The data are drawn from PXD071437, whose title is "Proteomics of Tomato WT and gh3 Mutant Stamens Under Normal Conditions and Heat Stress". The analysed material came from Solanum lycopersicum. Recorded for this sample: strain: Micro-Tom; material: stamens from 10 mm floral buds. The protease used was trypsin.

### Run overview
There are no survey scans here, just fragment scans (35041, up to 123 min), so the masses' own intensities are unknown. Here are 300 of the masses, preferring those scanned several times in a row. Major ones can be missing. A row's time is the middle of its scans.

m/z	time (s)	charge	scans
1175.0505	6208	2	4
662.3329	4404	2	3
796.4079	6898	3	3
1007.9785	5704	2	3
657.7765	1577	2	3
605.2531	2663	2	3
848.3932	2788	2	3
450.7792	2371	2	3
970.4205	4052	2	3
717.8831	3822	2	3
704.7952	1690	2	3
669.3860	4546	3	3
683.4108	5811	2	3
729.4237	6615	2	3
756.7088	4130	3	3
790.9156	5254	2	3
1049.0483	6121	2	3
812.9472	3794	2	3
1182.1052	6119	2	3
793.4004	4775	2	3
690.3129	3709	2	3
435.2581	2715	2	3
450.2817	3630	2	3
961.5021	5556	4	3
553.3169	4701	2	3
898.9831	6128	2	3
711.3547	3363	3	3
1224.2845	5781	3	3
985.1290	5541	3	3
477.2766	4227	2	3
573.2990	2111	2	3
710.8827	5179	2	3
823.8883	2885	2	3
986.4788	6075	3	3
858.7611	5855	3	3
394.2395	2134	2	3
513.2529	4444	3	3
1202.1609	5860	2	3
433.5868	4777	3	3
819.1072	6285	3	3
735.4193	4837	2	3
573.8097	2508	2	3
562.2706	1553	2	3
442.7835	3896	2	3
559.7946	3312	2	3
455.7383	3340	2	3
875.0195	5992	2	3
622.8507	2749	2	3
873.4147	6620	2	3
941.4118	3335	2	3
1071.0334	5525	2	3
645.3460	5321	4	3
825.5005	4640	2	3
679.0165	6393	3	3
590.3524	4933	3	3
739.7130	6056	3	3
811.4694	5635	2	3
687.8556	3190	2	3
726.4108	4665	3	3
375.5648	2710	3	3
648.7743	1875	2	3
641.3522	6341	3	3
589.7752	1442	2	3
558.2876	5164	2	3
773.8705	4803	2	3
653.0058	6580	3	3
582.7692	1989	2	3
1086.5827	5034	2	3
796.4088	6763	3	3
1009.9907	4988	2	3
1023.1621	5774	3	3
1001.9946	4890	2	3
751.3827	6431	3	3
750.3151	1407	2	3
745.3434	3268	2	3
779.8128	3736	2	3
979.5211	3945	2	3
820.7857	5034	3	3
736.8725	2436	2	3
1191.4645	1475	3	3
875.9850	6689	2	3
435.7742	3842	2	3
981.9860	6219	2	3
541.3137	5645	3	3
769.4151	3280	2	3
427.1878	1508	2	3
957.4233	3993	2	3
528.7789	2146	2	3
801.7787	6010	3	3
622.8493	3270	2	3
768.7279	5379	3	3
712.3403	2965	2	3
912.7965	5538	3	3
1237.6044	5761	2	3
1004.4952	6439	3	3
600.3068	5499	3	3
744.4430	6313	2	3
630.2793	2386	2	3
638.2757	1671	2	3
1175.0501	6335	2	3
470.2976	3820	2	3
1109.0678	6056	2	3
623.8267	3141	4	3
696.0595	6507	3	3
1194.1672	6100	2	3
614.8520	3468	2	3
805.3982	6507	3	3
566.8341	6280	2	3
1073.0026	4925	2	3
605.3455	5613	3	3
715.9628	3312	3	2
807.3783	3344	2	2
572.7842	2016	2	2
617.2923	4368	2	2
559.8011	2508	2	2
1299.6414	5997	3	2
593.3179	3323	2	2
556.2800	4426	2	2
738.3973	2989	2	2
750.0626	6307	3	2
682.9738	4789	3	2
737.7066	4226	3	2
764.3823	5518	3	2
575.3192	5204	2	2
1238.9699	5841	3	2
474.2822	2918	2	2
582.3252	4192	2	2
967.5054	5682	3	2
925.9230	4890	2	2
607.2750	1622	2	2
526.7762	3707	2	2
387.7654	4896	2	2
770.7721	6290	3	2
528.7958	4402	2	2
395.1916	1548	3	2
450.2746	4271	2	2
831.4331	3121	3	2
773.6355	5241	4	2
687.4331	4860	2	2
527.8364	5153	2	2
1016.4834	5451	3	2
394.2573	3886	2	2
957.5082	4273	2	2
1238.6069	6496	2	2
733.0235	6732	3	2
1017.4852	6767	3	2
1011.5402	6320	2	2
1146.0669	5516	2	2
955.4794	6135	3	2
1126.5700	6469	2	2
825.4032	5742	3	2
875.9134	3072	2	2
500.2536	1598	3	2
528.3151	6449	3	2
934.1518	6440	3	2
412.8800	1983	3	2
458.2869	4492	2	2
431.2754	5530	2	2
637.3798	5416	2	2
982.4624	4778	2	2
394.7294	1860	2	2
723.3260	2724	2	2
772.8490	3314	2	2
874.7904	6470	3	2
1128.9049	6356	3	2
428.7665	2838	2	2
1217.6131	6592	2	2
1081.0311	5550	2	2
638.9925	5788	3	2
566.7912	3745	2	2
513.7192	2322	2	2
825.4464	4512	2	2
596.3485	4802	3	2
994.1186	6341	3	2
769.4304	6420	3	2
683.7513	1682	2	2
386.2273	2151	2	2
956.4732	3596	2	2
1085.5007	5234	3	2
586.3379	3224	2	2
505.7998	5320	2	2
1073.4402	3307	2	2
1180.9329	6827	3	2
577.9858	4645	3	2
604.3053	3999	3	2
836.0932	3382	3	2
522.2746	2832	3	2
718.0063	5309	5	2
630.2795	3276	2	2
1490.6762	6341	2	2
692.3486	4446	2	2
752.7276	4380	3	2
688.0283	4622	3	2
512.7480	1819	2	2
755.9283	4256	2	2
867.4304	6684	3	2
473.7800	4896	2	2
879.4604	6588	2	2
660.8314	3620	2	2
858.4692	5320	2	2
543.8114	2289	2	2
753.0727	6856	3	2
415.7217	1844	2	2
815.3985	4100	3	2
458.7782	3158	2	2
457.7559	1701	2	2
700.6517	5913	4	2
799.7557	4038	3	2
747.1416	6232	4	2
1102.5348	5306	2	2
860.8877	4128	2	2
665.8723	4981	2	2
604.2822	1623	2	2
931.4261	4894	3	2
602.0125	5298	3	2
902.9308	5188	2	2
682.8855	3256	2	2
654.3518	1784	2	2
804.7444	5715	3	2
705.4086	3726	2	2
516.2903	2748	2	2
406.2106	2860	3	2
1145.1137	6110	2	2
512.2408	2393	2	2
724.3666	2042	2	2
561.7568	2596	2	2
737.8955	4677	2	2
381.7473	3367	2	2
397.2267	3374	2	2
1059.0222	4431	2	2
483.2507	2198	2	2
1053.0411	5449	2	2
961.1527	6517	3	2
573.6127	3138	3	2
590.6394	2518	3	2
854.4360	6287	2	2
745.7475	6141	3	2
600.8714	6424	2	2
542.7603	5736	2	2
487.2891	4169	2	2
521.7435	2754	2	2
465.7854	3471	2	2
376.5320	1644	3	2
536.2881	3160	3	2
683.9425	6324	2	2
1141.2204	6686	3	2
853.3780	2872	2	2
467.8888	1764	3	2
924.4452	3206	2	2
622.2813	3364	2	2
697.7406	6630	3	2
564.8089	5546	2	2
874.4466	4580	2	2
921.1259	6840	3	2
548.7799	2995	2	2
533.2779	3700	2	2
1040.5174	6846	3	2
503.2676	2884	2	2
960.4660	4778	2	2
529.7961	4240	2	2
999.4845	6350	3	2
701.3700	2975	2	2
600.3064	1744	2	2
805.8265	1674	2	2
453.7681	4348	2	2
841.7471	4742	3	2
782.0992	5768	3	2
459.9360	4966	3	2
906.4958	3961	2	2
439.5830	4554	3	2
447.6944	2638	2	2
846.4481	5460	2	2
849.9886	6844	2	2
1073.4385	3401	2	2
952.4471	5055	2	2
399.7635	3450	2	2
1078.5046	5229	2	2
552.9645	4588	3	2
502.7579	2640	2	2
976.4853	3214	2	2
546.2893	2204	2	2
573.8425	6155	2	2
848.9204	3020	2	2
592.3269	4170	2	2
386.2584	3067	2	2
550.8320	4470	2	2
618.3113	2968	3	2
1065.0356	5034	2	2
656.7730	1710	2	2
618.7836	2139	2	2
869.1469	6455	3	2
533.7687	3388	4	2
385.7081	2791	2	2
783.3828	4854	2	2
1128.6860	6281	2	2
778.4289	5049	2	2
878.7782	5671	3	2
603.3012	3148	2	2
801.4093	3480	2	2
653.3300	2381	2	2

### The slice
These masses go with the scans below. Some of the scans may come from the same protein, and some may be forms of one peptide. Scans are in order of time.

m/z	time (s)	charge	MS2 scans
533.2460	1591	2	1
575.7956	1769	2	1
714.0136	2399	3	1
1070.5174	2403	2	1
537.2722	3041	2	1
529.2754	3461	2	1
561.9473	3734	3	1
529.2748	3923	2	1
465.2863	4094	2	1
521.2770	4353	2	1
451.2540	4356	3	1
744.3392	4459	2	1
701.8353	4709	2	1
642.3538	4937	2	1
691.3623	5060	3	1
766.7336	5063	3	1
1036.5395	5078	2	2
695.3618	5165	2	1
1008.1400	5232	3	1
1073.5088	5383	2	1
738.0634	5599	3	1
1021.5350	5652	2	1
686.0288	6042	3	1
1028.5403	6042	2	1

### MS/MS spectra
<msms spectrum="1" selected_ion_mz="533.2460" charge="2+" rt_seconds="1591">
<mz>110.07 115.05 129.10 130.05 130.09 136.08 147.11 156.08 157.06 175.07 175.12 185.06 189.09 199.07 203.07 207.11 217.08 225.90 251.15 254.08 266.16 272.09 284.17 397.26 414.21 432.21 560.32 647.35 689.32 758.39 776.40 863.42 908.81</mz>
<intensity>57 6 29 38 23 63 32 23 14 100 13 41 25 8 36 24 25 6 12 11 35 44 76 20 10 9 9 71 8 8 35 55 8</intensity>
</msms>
Assigned peaks: 110.07 = immonium H, 129.10 = y1-H2O, 130.09 = y1-NH3, 136.08 = immonium Y, 147.11 = y1, 175.07 = a2, 185.06 = b2-H2O, 189.09 = int(SE-CO), 199.07 = int(SE-H2O), 203.07 = b2, 217.08 = int(SE), 251.15 = int(LH), 266.16 = y2-H2O, 272.09 = b3-H2O, 284.17 = y2, 397.26 = y3, 414.21 = int(YLH), 432.21 = y7++, 560.32 = y4, 647.35 = y5, 758.39 = y6-H2O, 776.40 = y6, 863.42 = y7
Hits:
* DSSESYLHK	99%
Protein: Aspartyl aminopeptidase (A0A3Q7FNP5)

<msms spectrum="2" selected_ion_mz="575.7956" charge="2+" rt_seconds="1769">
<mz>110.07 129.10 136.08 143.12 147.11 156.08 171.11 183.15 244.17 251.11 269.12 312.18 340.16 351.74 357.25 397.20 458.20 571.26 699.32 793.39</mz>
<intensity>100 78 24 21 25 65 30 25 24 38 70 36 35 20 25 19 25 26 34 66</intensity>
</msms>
Assigned peaks: no ion series assigned
Hits: unknown

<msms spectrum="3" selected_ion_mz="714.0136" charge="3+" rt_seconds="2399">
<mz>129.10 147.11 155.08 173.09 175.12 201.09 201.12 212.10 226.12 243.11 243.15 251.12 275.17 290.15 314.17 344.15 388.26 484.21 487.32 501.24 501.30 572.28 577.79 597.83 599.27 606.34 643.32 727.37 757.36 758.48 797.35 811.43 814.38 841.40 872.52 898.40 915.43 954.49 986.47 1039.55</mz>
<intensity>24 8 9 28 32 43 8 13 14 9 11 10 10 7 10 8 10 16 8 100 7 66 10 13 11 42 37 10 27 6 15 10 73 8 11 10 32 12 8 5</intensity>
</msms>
Assigned peaks: 173.09 = a2, 175.12 = y1, 201.09 = b2, 201.12 = int(SI), 212.10 = int(PN), 243.11 = int(GNA), 243.15 = int(NK), 251.12 = y4++, 290.15 = y2, 314.17 = b3, 484.21 = y4-NH3, 501.24 = y4, 572.28 = y5, 577.79 = b11++, 599.27 = int(PASIDD), 643.32 = y6, 757.36 = y7, 797.35 = y8-NH3, 811.43 = b8, 814.38 = y8, 898.40 = y9-NH3, 915.43 = y9, 986.47 = y10, 1039.55 = b10
Hits:
* AELNKPASIDDATGNAAPNDR	99%
Protein: Aspartyl aminopeptidase (A0A3Q7FNP5)
Looks chimeric with: TDPNQNTGIVIQK/2 at m/z 714.38, with 147.11 = y1, 275.17 = y2, 388.26 = y3, 487.32 = y4, 758.48 = y7, 872.52 = y8

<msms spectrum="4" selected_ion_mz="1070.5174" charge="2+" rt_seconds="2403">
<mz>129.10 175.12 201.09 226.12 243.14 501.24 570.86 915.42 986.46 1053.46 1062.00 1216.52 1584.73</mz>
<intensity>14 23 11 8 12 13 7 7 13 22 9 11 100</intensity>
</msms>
The same neutral mass as scan 3, at another charge and at about the same time. Recurring here: that scan's b2, y1, y4, y9 and y10.
Assigned peaks: 175.12 = y1, 201.09 = b2, 243.14 = int(NK), 501.24 = y4, 915.42 = y9, 986.46 = y10, 1062.00 = precursor-NH3++, 1216.52 = y12, 1584.73 = y16
Hits:
* AELNKPASIDDATGNAAPNDR	90%
Protein: Aspartyl aminopeptidase (A0A3Q7FNP5)

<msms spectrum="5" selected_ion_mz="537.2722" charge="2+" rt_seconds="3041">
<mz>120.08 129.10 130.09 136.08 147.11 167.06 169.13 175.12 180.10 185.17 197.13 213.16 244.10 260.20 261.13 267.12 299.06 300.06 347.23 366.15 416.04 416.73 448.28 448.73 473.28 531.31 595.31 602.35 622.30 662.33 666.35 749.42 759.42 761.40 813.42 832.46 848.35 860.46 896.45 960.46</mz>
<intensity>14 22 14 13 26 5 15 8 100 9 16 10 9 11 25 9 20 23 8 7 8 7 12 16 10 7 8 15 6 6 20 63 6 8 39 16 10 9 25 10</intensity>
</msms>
Assigned peaks: 120.08 = immonium F, 129.10 = y1-H2O, 130.09 = y1-NH3, 147.11 = y1, 197.13 = b2-CH4SO, 260.20 = y2, 261.13 = b2, 347.23 = y3, 366.15 = int(M[Oxidation]FA), 448.28 = y4, 531.31 = y5-CH4SO, 595.31 = y5, 602.35 = y6-CH4SO, 666.35 = y6, 749.42 = y7-CH4SO, 813.42 = y7, 896.45 = y8-CH4SO, 960.46 = y8
Hits:
* IM[Oxidation]FAM[Oxidation]TSIK	99%
Protein: 40S ribosomal protein S18 (A0A3Q7H2N5)

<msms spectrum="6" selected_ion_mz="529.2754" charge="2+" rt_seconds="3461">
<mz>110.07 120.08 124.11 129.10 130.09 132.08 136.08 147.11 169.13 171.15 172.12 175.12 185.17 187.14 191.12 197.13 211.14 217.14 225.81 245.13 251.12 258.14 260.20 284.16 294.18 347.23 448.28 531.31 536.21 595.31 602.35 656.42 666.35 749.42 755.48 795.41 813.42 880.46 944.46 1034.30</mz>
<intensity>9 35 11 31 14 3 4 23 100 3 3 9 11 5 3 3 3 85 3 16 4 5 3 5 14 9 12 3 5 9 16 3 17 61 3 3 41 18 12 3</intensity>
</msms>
Compared with scan 5, the neutral mass is about 15.99 Da lighter. The peaks in common include that scan's y1, y2, y3, y4, y5, y6 and y7. Moved by the same mass: that scan's b2 to 245.13, y8 to 944.46.
Assigned peaks: 120.08 = immonium F, 129.10 = y1-H2O, 130.09 = y1-NH3, 147.11 = y1, 217.14 = a2, 245.13 = b2, 260.20 = y2, 347.23 = y3, 448.28 = y4, 531.31 = y5-CH4SO, 595.31 = y5, 602.35 = y6-CH4SO, 666.35 = y6, 749.42 = y7-CH4SO, 795.41 = y7-H2O, 813.42 = y7, 880.46 = y8-CH4SO, 944.46 = y8
Hits:
* IMFAM[Oxidation]TSIK	99%
Protein: 40S ribosomal protein S18 (A0A3Q7H2N5)

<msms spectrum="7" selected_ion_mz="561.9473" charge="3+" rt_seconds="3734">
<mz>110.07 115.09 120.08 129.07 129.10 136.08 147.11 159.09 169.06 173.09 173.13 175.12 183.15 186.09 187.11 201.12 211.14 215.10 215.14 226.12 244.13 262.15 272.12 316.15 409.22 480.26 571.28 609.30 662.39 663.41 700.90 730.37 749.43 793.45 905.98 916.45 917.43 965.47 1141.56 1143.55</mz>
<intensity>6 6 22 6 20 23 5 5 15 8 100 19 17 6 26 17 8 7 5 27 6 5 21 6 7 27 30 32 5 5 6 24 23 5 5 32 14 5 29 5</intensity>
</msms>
Assigned peaks: 110.07 = immonium H, 129.07 = int(GA), 159.09 = immonium W, 173.13 = a2, 175.12 = y1, 187.11 = int(VD-CO), 201.12 = b2, 215.10 = int(VD), 226.12 = int(PQ), 272.12 = int(DVG), 316.15 = b3, 571.28 = y9++, 730.37 = y6, 916.45 = y7, 1141.56 = y9
Hits:
* TVDVGAPQWSMHSIR	90%
Protein: Aspartyl aminopeptidase (A0A3Q7FNP5)

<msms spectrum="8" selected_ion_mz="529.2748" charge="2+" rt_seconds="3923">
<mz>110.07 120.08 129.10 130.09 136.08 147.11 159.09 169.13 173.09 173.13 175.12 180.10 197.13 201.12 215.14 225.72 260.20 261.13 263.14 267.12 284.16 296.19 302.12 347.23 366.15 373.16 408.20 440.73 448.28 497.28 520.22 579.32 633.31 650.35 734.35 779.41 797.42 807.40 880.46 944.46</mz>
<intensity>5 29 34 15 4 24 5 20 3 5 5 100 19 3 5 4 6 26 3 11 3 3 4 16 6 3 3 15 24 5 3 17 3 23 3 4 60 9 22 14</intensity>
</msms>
Same precursor as scan 6, but 8 min later. A modification may sit on another residue here, which would move the fragments between the two sites. Recurring here: that scan's y1, y2, y3, y4 and y8.
Assigned peaks: 120.08 = immonium F, 129.10 = y1-H2O, 130.09 = y1-NH3, 147.11 = y1, 173.13 = int(SI-CO), 197.13 = b2-CH4SO, 201.12 = int(SI), 260.20 = y2, 261.13 = b2, 347.23 = y3, 366.15 = int(M[Oxidation]FA), 408.20 = b3, 448.28 = y4, 497.28 = precursor-CH4SO++, 579.32 = y5, 650.35 = y6, 734.35 = b7-CH4SO, 779.41 = y7-H2O, 797.42 = y7, 880.46 = y8-CH4SO, 944.46 = y8
Hits:
* IM[Oxidation]FAMTSIK	99%
Protein: 40S ribosomal protein S18 (A0A3Q7H2N5)

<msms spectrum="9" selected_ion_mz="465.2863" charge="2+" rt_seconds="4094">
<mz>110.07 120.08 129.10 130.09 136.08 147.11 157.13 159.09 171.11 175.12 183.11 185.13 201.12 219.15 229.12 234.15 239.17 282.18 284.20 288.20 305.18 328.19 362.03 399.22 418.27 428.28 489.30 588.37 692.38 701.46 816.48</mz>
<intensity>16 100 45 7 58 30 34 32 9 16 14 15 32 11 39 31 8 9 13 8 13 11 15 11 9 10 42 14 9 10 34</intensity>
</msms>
Assigned peaks: 129.10 = y1-H2O, 130.09 = y1-NH3, 147.11 = y1, 201.12 = a2, 229.12 = b2, 234.15 = y2, 284.20 = int(LVA), 305.18 = y3, 328.19 = int(DLV), 399.22 = int(DLVA), 418.27 = y4, 489.30 = y5, 588.37 = y6, 701.46 = y7, 816.48 = y8
Hits:
* IDLVALASK	99%
Protein: TIP41-like protein (LOC101255442, A0A3Q7JB80)

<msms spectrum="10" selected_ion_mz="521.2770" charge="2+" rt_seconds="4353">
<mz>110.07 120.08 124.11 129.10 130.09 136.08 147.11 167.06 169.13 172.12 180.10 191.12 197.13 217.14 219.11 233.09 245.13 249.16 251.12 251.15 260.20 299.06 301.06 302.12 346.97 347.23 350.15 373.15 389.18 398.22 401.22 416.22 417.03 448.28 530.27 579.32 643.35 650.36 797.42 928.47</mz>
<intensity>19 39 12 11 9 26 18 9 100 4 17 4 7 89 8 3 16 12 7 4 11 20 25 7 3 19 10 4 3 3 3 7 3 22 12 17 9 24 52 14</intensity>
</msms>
Relative to scan 8, this peptide measures about 16.00 Da lighter. Shared peaks include that scan's y1, y2, y3, y4, y5, y6 and y7. Moved by the same mass: scan 8's b2 to 245.13, y8 to 928.47.
Assigned peaks: 120.08 = immonium F, 129.10 = y1-H2O, 130.09 = y1-NH3, 147.11 = y1, 191.12 = int(FA-CO), 217.14 = a2, 219.11 = int(FA), 233.09 = int(MT), 245.13 = b2, 260.20 = y2, 347.23 = y3, 350.15 = int(MFA), 448.28 = y4, 579.32 = y5, 650.36 = y6, 797.42 = y7, 928.47 = y8
Hits:
* IMFAMTSIK	99%
Protein: 40S ribosomal protein S18 (A0A3Q7H2N5)

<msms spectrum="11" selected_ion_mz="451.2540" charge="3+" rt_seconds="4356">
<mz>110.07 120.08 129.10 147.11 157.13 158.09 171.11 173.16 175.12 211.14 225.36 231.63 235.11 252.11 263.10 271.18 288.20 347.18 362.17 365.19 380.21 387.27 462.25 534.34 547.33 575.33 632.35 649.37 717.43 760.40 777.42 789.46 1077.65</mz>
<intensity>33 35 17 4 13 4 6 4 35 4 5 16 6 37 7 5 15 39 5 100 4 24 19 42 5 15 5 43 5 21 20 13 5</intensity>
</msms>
Assigned peaks: 110.07 = immonium H, 120.08 = immonium F, 158.09 = y1-NH3, 175.12 = y1, 211.14 = int(IP), 231.63 = b4++, 235.11 = int(DF-CO), 252.11 = b2, 263.10 = int(DF), 271.18 = y2-NH3, 288.20 = y2, 347.18 = b3-H2O, 362.17 = int(DFV), 365.19 = b3, 380.21 = y6-H2O++, 387.27 = y3, 462.25 = b4, 534.34 = y4, 547.33 = a5, 575.33 = b5, 649.37 = y5, 760.40 = y6-NH3, 777.42 = y6
Hits:
* HNIPLQDFVIR	99%
Protein: Aspartyl aminopeptidase (A0A3Q7FNP5)

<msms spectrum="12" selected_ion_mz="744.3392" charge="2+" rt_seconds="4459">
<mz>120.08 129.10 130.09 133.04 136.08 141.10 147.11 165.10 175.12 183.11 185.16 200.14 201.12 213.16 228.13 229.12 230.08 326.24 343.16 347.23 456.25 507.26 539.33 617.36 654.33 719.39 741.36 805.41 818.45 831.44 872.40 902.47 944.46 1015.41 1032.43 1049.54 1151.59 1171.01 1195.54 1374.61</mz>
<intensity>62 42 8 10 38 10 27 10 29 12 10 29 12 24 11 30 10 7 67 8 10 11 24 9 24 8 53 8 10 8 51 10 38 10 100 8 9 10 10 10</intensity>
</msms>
Assigned peaks: 120.08 = immonium F, 129.10 = y1-H2O, 130.09 = y1-NH3, 133.04 = immonium C(cam), 147.11 = y1, 200.14 = int(NL-CO), 201.12 = a2, 228.13 = int(NL), 229.12 = b2, 230.08 = int(DN), 343.16 = b3, 347.23 = y3, 456.25 = b4, 507.26 = y4, 654.33 = y5, 741.36 = y6, 872.40 = y7, 1015.41 = y8-NH3, 1032.43 = y8
Hits:
* LDNLC[Carbamidomethyl]MSFC[Carbamidomethyl]SLK	99%
Protein: Aspartyl aminopeptidase (A0A3Q7FNP5)

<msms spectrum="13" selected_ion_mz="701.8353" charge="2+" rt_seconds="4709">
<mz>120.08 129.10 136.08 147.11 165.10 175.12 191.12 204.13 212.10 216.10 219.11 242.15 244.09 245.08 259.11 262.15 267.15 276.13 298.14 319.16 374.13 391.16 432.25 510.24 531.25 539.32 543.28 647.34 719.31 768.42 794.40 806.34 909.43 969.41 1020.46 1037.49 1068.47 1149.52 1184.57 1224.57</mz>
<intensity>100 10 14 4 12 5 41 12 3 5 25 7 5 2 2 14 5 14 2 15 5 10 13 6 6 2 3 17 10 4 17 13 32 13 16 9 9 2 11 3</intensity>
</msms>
Assigned peaks: 120.08 = immonium F, 129.10 = y1-H2O, 147.11 = y1, 191.12 = a2, 204.13 = y2, 216.10 = int(SQ), 219.11 = b2, 242.15 = int(QL), 244.09 = int(QD), 276.13 = int(FQ), 319.16 = y3, 391.16 = int(FQD), 432.25 = y4, 510.24 = y9-H2O++, 543.28 = y5-NH3, 647.34 = y6, 794.40 = y7, 909.43 = y8, 1020.46 = y9-NH3, 1037.49 = y9, 1184.57 = y10
Hits:
* AFFQDFSQLDGK	99%
Protein: Aspartyl aminopeptidase (A0A3Q7FNP5)

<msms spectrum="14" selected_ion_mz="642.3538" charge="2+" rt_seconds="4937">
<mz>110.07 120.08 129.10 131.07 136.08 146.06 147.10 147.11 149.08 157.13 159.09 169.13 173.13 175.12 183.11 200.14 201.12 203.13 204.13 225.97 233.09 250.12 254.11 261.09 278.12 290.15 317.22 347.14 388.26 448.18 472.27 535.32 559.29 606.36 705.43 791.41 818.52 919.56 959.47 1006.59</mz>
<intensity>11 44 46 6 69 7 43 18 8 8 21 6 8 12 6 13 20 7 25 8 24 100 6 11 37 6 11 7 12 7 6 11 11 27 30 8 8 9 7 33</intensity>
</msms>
Assigned peaks: 120.08 = immonium F, 129.10 = y1-H2O, 136.08 = immonium Y, 147.11 = y1, 204.13 = y2, 250.12 = a2, 261.09 = b2-NH3, 278.12 = b2, 290.15 = int(AFA), 317.22 = y3, 347.14 = b3-H2O, 388.26 = y4, 448.18 = b4-H2O, 535.32 = y5, 606.36 = y6, 705.43 = y7, 818.52 = y8, 919.56 = y9, 1006.59 = y10
Hits:
* NYSTIVAFAIGK	99%
Protein: Aspartyl aminopeptidase (A0A3Q7FNP5)

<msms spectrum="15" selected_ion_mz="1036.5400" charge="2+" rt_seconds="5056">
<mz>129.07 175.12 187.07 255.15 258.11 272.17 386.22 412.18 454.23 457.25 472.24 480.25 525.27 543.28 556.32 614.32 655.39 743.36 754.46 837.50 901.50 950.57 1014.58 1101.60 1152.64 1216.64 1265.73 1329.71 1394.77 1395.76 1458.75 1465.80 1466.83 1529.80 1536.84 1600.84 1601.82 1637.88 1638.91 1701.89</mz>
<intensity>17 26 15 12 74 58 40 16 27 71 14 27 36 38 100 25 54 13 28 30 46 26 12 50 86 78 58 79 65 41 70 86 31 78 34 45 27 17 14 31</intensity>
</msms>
Assigned peaks: 129.07 = b2, 175.12 = y1, 187.07 = int(GE), 255.15 = y2-NH3, 258.11 = b3, 272.17 = y2, 386.22 = y3, 454.23 = b5-H2O, 457.25 = y4, 472.24 = b5, 525.27 = b6-H2O, 543.28 = b6, 556.32 = y5, 614.32 = b7, 655.39 = y6, 743.36 = b8, 754.46 = y7, 837.50 = y8-CH4SO, 901.50 = y8, 1014.58 = y9, 1101.60 = y10, 1152.64 = y11-CH4SO, 1216.64 = y11, 1265.73 = y12-CH4SO, 1329.71 = y12, 1394.77 = y13-CH4SO, 1458.75 = y13, 1465.80 = y14-CH4SO, 1529.80 = y14, 1536.84 = y15-CH4SO, 1600.84 = y15, 1637.88 = y16-CH4SO, 1701.89 = y16
Hits:
* AGELTAAELDSLM[Oxidation]VVVANPR	99%
Protein: 40S ribosomal protein S18 (A0A3Q7H2N5)

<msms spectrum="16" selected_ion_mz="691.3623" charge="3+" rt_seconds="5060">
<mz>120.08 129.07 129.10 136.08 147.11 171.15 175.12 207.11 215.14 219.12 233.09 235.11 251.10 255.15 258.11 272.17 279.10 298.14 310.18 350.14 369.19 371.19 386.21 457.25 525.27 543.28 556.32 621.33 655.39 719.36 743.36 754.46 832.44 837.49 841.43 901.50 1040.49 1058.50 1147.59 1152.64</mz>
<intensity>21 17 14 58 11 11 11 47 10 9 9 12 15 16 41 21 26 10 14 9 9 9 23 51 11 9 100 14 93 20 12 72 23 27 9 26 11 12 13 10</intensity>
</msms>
The same neutral mass as scan 15, in a different charge state and at about the same time. The peaks in common include scan 15's y1, y2, y3, y4, y5, y6, y7 and y8.
Assigned peaks: 129.07 = b2, 175.12 = y1, 215.14 = int(LT), 255.15 = y2-NH3, 258.11 = b3, 272.17 = y2, 369.19 = y3-NH3, 371.19 = b4, 386.21 = y3, 457.25 = y4, 525.27 = b6-H2O, 543.28 = b6, 556.32 = y5, 655.39 = y6, 743.36 = b8, 754.46 = y7, 837.49 = y8-CH4SO, 901.50 = y8, 1040.49 = b11-H2O, 1058.50 = b11, 1152.64 = y11-CH4SO
Hits:
* AGELTAAELDSLM[Oxidation]VVVANPR	99%
Protein: 40S ribosomal protein S18 (A0A3Q7H2N5)

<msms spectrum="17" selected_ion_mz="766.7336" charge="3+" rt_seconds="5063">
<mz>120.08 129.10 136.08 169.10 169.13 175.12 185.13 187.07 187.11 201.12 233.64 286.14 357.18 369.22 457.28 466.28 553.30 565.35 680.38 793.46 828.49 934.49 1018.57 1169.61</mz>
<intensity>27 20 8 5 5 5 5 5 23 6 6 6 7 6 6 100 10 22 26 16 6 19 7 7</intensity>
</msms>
Assigned peaks: no ion series assigned
Hits: unassigned

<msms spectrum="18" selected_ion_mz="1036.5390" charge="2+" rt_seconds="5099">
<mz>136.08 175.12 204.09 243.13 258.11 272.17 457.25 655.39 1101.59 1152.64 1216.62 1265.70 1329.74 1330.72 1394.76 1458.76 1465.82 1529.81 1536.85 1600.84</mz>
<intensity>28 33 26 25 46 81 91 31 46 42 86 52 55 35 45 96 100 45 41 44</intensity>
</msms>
Same neutral mass as scan 16, at another charge. Recurring here: scan 16's b3, y1, y2, y4 and y6.
Assigned peaks: 175.12 = y1, 243.13 = int(EL), 258.11 = b3, 272.17 = y2, 457.25 = y4, 655.39 = y6, 1101.59 = y10, 1152.64 = y11-CH4SO, 1216.62 = y11, 1329.74 = y12, 1394.76 = y13-CH4SO, 1458.76 = y13, 1529.81 = y14, 1536.85 = y15-CH4SO, 1600.84 = y15
Hits:
* AGELTAAELDSLM[Oxidation]VVVANPR	99%
Protein: 40S ribosomal protein S18 (A0A3Q7H2N5)

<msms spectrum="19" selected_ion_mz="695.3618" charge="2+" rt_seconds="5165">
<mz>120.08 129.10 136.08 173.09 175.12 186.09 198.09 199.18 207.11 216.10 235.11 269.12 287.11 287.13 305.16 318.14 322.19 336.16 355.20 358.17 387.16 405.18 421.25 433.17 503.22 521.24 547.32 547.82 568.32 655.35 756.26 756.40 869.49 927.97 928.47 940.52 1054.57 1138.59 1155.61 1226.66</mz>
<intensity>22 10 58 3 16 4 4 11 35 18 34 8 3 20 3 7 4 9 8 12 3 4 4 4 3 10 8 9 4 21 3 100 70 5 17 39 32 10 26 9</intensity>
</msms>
Assigned peaks: 120.08 = immonium F, 136.08 = immonium Y, 173.09 = int(AT), 175.12 = y1, 186.09 = int(NA), 198.09 = int(TN-H2O), 207.11 = a2, 216.10 = int(TN), 235.11 = b2, 269.12 = int(ATN-H2O), 287.13 = int(ATN), 305.16 = y2-NH3, 318.14 = b3-H2O, 322.19 = y2, 336.16 = b3, 358.17 = int(ATNA), 421.25 = y3, 433.17 = b4-NH3, 503.22 = b5-H2O, 521.24 = b5, 568.32 = y4, 655.35 = y5, 756.40 = y6, 869.49 = y7, 940.52 = y8, 1054.57 = y9, 1138.59 = y10-NH3, 1155.61 = y10, 1226.66 = y11
Hits:
* YATNAITSFVFR	99%
Protein: Aspartyl aminopeptidase (A0A3Q7FNP5)

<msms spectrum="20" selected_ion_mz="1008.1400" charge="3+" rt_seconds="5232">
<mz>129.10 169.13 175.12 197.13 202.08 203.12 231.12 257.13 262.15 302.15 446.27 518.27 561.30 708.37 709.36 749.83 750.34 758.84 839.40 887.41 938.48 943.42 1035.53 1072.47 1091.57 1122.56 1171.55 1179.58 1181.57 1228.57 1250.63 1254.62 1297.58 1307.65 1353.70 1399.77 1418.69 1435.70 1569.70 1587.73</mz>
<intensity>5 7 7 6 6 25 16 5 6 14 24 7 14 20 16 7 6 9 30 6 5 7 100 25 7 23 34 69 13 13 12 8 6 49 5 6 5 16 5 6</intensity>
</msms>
Assigned peaks: 169.13 = int(PV-CO), 175.12 = y1, 197.13 = int(PV), 202.08 = int(SN), 203.12 = a2, 231.12 = b2, 262.15 = y2, 302.15 = b3, 446.27 = y4, 518.27 = y9++, 561.30 = y5, 708.37 = y6, 709.36 = y14-H2O++, 749.83 = b14-H2O++, 750.34 = b14-NH3++, 758.84 = b14++, 839.40 = y7, 938.48 = y8, 943.42 = b8, 1035.53 = y9, 1072.47 = b9, 1122.56 = y10, 1171.55 = b10, 1179.58 = y11, 1228.57 = b11, 1250.63 = y12, 1297.58 = b12-H2O, 1307.65 = y13, 1418.69 = y14-NH3, 1435.70 = y14, 1569.70 = b15-H2O, 1587.73 = b15
Hits:
* MVALFDHEEVGSNSAQGAGSPVMFDALSR	99%
Protein: Aspartyl aminopeptidase (A0A3Q7FNP5)

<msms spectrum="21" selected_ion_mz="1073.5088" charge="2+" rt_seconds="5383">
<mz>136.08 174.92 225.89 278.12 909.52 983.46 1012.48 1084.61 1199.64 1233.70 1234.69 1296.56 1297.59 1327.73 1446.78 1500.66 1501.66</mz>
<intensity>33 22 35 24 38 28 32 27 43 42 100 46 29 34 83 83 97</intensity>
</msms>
Assigned peaks: no ion series assigned
Hits: no reliable match

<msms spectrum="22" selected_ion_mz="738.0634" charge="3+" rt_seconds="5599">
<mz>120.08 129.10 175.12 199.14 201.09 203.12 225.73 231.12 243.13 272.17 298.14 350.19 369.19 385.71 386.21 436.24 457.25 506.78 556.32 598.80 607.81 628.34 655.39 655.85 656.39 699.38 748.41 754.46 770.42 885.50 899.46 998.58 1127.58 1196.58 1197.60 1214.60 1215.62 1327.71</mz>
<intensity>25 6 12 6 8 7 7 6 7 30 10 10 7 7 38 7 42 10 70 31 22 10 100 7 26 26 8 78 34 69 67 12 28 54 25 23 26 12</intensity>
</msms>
Relative to scan 15, this peptide measures about 140.10 Da heavier. Shared peaks include scan 15's y1, y2, y3, y4, y5, y6 and y7.
Assigned peaks: 175.12 = y1, 199.14 = int(VV), 201.09 = int(AE), 203.12 = int(MV-CO), 231.12 = int(MV), 243.13 = int(EL), 272.17 = y2, 350.19 = b7++, 369.19 = y3-NH3, 385.71 = b8++, 386.21 = y3, 457.25 = y4, 506.78 = b10++, 556.32 = y5, 598.80 = b12-H2O++, 607.81 = b12++, 628.34 = b6, 655.39 = y6, 699.38 = b7, 748.41 = y14-H2O++, 754.46 = y7, 770.42 = b8, 885.50 = y8, 899.46 = b9, 998.58 = y9, 1127.58 = b11, 1196.58 = b12-H2O, 1214.60 = b12, 1215.62 = b12 iso1, 1327.71 = b13
Hits:
* RAGELTAAELDSLMVVVANPR	99%
Protein: 40S ribosomal protein S18 (A0A3Q7H2N5)

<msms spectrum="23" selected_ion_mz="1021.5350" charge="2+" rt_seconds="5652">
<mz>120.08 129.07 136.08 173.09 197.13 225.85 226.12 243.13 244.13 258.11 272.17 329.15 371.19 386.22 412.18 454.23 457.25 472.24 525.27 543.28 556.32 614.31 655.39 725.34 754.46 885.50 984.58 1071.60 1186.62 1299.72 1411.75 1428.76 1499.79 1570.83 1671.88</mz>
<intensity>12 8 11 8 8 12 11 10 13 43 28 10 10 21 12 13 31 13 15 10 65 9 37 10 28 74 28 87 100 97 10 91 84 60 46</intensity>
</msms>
Assigned peaks: 129.07 = b2, 173.09 = int(TA), 226.12 = int(TAA-H2O), 243.13 = int(EL), 244.13 = int(TAA), 258.11 = b3, 272.17 = y2, 371.19 = b4, 386.22 = y3, 454.23 = b5-H2O, 457.25 = y4, 472.24 = b5, 525.27 = b6-H2O, 543.28 = b6, 556.32 = y5, 614.31 = b7, 655.39 = y6, 725.34 = b8-H2O, 754.46 = y7, 885.50 = y8, 984.58 = y9, 1071.60 = y10, 1186.62 = y11, 1299.72 = y12, 1411.75 = y13-NH3, 1428.76 = y13, 1499.79 = y14, 1570.83 = y15, 1671.88 = y16
Hits:
* AGELTAAELDSVMVVVANPR	99%
Protein: a variant or close relative of 40S ribosomal protein S18 (A0A3Q7H2N5)

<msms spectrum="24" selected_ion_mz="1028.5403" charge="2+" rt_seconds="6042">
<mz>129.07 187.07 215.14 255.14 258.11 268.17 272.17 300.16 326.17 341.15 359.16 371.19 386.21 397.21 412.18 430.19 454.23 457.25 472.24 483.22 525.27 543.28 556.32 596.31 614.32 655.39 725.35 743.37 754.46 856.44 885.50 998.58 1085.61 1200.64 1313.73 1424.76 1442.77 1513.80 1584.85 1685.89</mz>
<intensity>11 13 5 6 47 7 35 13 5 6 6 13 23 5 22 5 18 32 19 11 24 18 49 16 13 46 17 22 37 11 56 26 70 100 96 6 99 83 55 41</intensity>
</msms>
Relative to scan 18, this peptide measures about 16.00 Da lighter. The peaks in common include that scan's b3, y2, y4 and y6. Shifted by that mass: that scan's y10 to 1085.61, y11 to 1200.64, y12 to 1313.73, y13 to 1442.77, y14 to 1513.80.
Assigned peaks: 129.07 = b2, 187.07 = int(GE), 215.14 = int(LT), 255.14 = y2-NH3, 258.11 = b3, 272.17 = y2, 300.16 = int(GEL), 371.19 = b4, 386.21 = y3, 454.23 = b5-H2O, 457.25 = y4, 472.24 = b5, 525.27 = b6-H2O, 543.28 = b6, 556.32 = y5, 596.31 = b7-H2O, 614.32 = b7, 655.39 = y6, 725.35 = b8-H2O, 754.46 = y7, 856.44 = b9, 885.50 = y8, 998.58 = y9, 1085.61 = y10, 1200.64 = y11, 1313.73 = y12, 1424.76 = y13-H2O, 1442.77 = y13, 1513.80 = y14, 1584.85 = y15, 1685.89 = y16
Hits:
* AGELTAAELDSLMVVVANPR	99%
Protein: 40S ribosomal protein S18 (A0A3Q7H2N5)

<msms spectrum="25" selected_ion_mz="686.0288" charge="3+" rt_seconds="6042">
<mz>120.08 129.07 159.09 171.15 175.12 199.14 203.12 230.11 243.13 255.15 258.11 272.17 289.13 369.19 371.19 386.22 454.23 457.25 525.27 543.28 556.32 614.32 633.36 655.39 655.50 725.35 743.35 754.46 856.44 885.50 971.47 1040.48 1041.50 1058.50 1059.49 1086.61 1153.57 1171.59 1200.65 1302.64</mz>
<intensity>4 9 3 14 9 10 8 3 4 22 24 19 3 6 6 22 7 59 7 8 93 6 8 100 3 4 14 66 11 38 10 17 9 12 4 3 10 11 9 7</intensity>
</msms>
The same neutral mass as scan 24, in a different charge state and at about the same time. The peaks in common include that scan's y2, y3, y4, y5, y6, y7, y8 and y11.
Assigned peaks: 129.07 = b2, 171.15 = int(VV-CO), 175.12 = y1, 199.14 = int(VV), 230.11 = a3, 243.13 = int(EL), 255.15 = y2-NH3, 258.11 = b3, 272.17 = y2, 369.19 = y3-NH3, 371.19 = b4, 386.22 = y3, 454.23 = b5-H2O, 457.25 = y4, 525.27 = b6-H2O, 543.28 = b6, 556.32 = y5, 614.32 = b7, 655.39 = y6, 725.35 = b8-H2O, 743.35 = b8, 754.46 = y7, 856.44 = b9, 885.50 = y8, 971.47 = b10, 1040.48 = b11-H2O, 1058.50 = b11, 1153.57 = b12-H2O, 1171.59 = b12, 1200.65 = y11, 1302.64 = b13
Hits:
* AGELTAAELDSLMVVVANPR	99%
Protein: 40S ribosomal protein S18 (A0A3Q7H2N5)

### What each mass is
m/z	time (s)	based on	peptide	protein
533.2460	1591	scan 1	DSSESYLHK	Aspartyl aminopeptidase (A0A3Q7FNP5)
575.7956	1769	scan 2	unknown	-
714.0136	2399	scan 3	AELNKPASIDDATGNAAPNDR	Aspartyl aminopeptidase (A0A3Q7FNP5)
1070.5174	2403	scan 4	AELNKPASIDDATGNAAPNDR	Aspartyl aminopeptidase (A0A3Q7FNP5)
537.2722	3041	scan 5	IM[Oxidation]FAM[Oxidation]TSIK	40S ribosomal protein S18 (A0A3Q7H2N5)
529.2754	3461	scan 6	IMFAM[Oxidation]TSIK	40S ribosomal protein S18 (A0A3Q7H2N5)
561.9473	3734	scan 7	TVDVGAPQWSMHSIR	Aspartyl aminopeptidase (A0A3Q7FNP5)
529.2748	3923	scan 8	IM[Oxidation]FAMTSIK	40S ribosomal protein S18 (A0A3Q7H2N5)
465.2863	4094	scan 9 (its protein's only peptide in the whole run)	IDLVALASK	TIP41-like protein (A0A3Q7JB80) (rests on one peptide)
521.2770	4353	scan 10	IMFAMTSIK	40S ribosomal protein S18 (A0A3Q7H2N5)
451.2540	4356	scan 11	HNIPLQDFVIR	Aspartyl aminopeptidase (A0A3Q7FNP5)
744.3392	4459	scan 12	LDNLC[Carbamidomethyl]MSFC[Carbamidomethyl]SLK	Aspartyl aminopeptidase (A0A3Q7FNP5)
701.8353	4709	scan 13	AFFQDFSQLDGK	Aspartyl aminopeptidase (A0A3Q7FNP5)
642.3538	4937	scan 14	NYSTIVAFAIGK	Aspartyl aminopeptidase (A0A3Q7FNP5)
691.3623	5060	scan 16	AGELTAAELDSLM[Oxidation]VVVANPR	40S ribosomal protein S18 (A0A3Q7H2N5)
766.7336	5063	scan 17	unknown	-
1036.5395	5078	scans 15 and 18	AGELTAAELDSLM[Oxidation]VVVANPR	40S ribosomal protein S18 (A0A3Q7H2N5)
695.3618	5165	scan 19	YATNAITSFVFR	Aspartyl aminopeptidase (A0A3Q7FNP5)
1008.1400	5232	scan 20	MVALFDHEEVGSNSAQGAGSPVMFDALSR	Aspartyl aminopeptidase (A0A3Q7FNP5)
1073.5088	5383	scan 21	unknown	-
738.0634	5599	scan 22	RAGELTAAELDSLMVVVANPR	40S ribosomal protein S18 (A0A3Q7H2N5)
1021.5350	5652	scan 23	AGELTAAELDSVMVVVANPR	a variant or close relative of 40S ribosomal protein S18 (A0A3Q7H2N5)
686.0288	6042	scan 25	AGELTAAELDSLMVVVANPR	40S ribosomal protein S18 (A0A3Q7H2N5)
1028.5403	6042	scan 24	AGELTAAELDSLMVVVANPR	40S ribosomal protein S18 (A0A3Q7H2N5)

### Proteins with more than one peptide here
- Scans 1, 3, 4, 7, 11, 12, 13, 14, 19 and 20: 9 peptides of Aspartyl aminopeptidase (A0A3Q7FNP5). These scans cover residues 58-69, 136-144, 188-208, 268-279, 299-327, 387-398, 404-414, 435-449 and 466-477 of its 482 residues.
- Scans 5, 6, 8, 10, 15, 16, 18, 22, 23, 24 and 25: 4 peptides of 40S ribosomal protein S18 (A0A3Q7H2N5) or of its close relatives.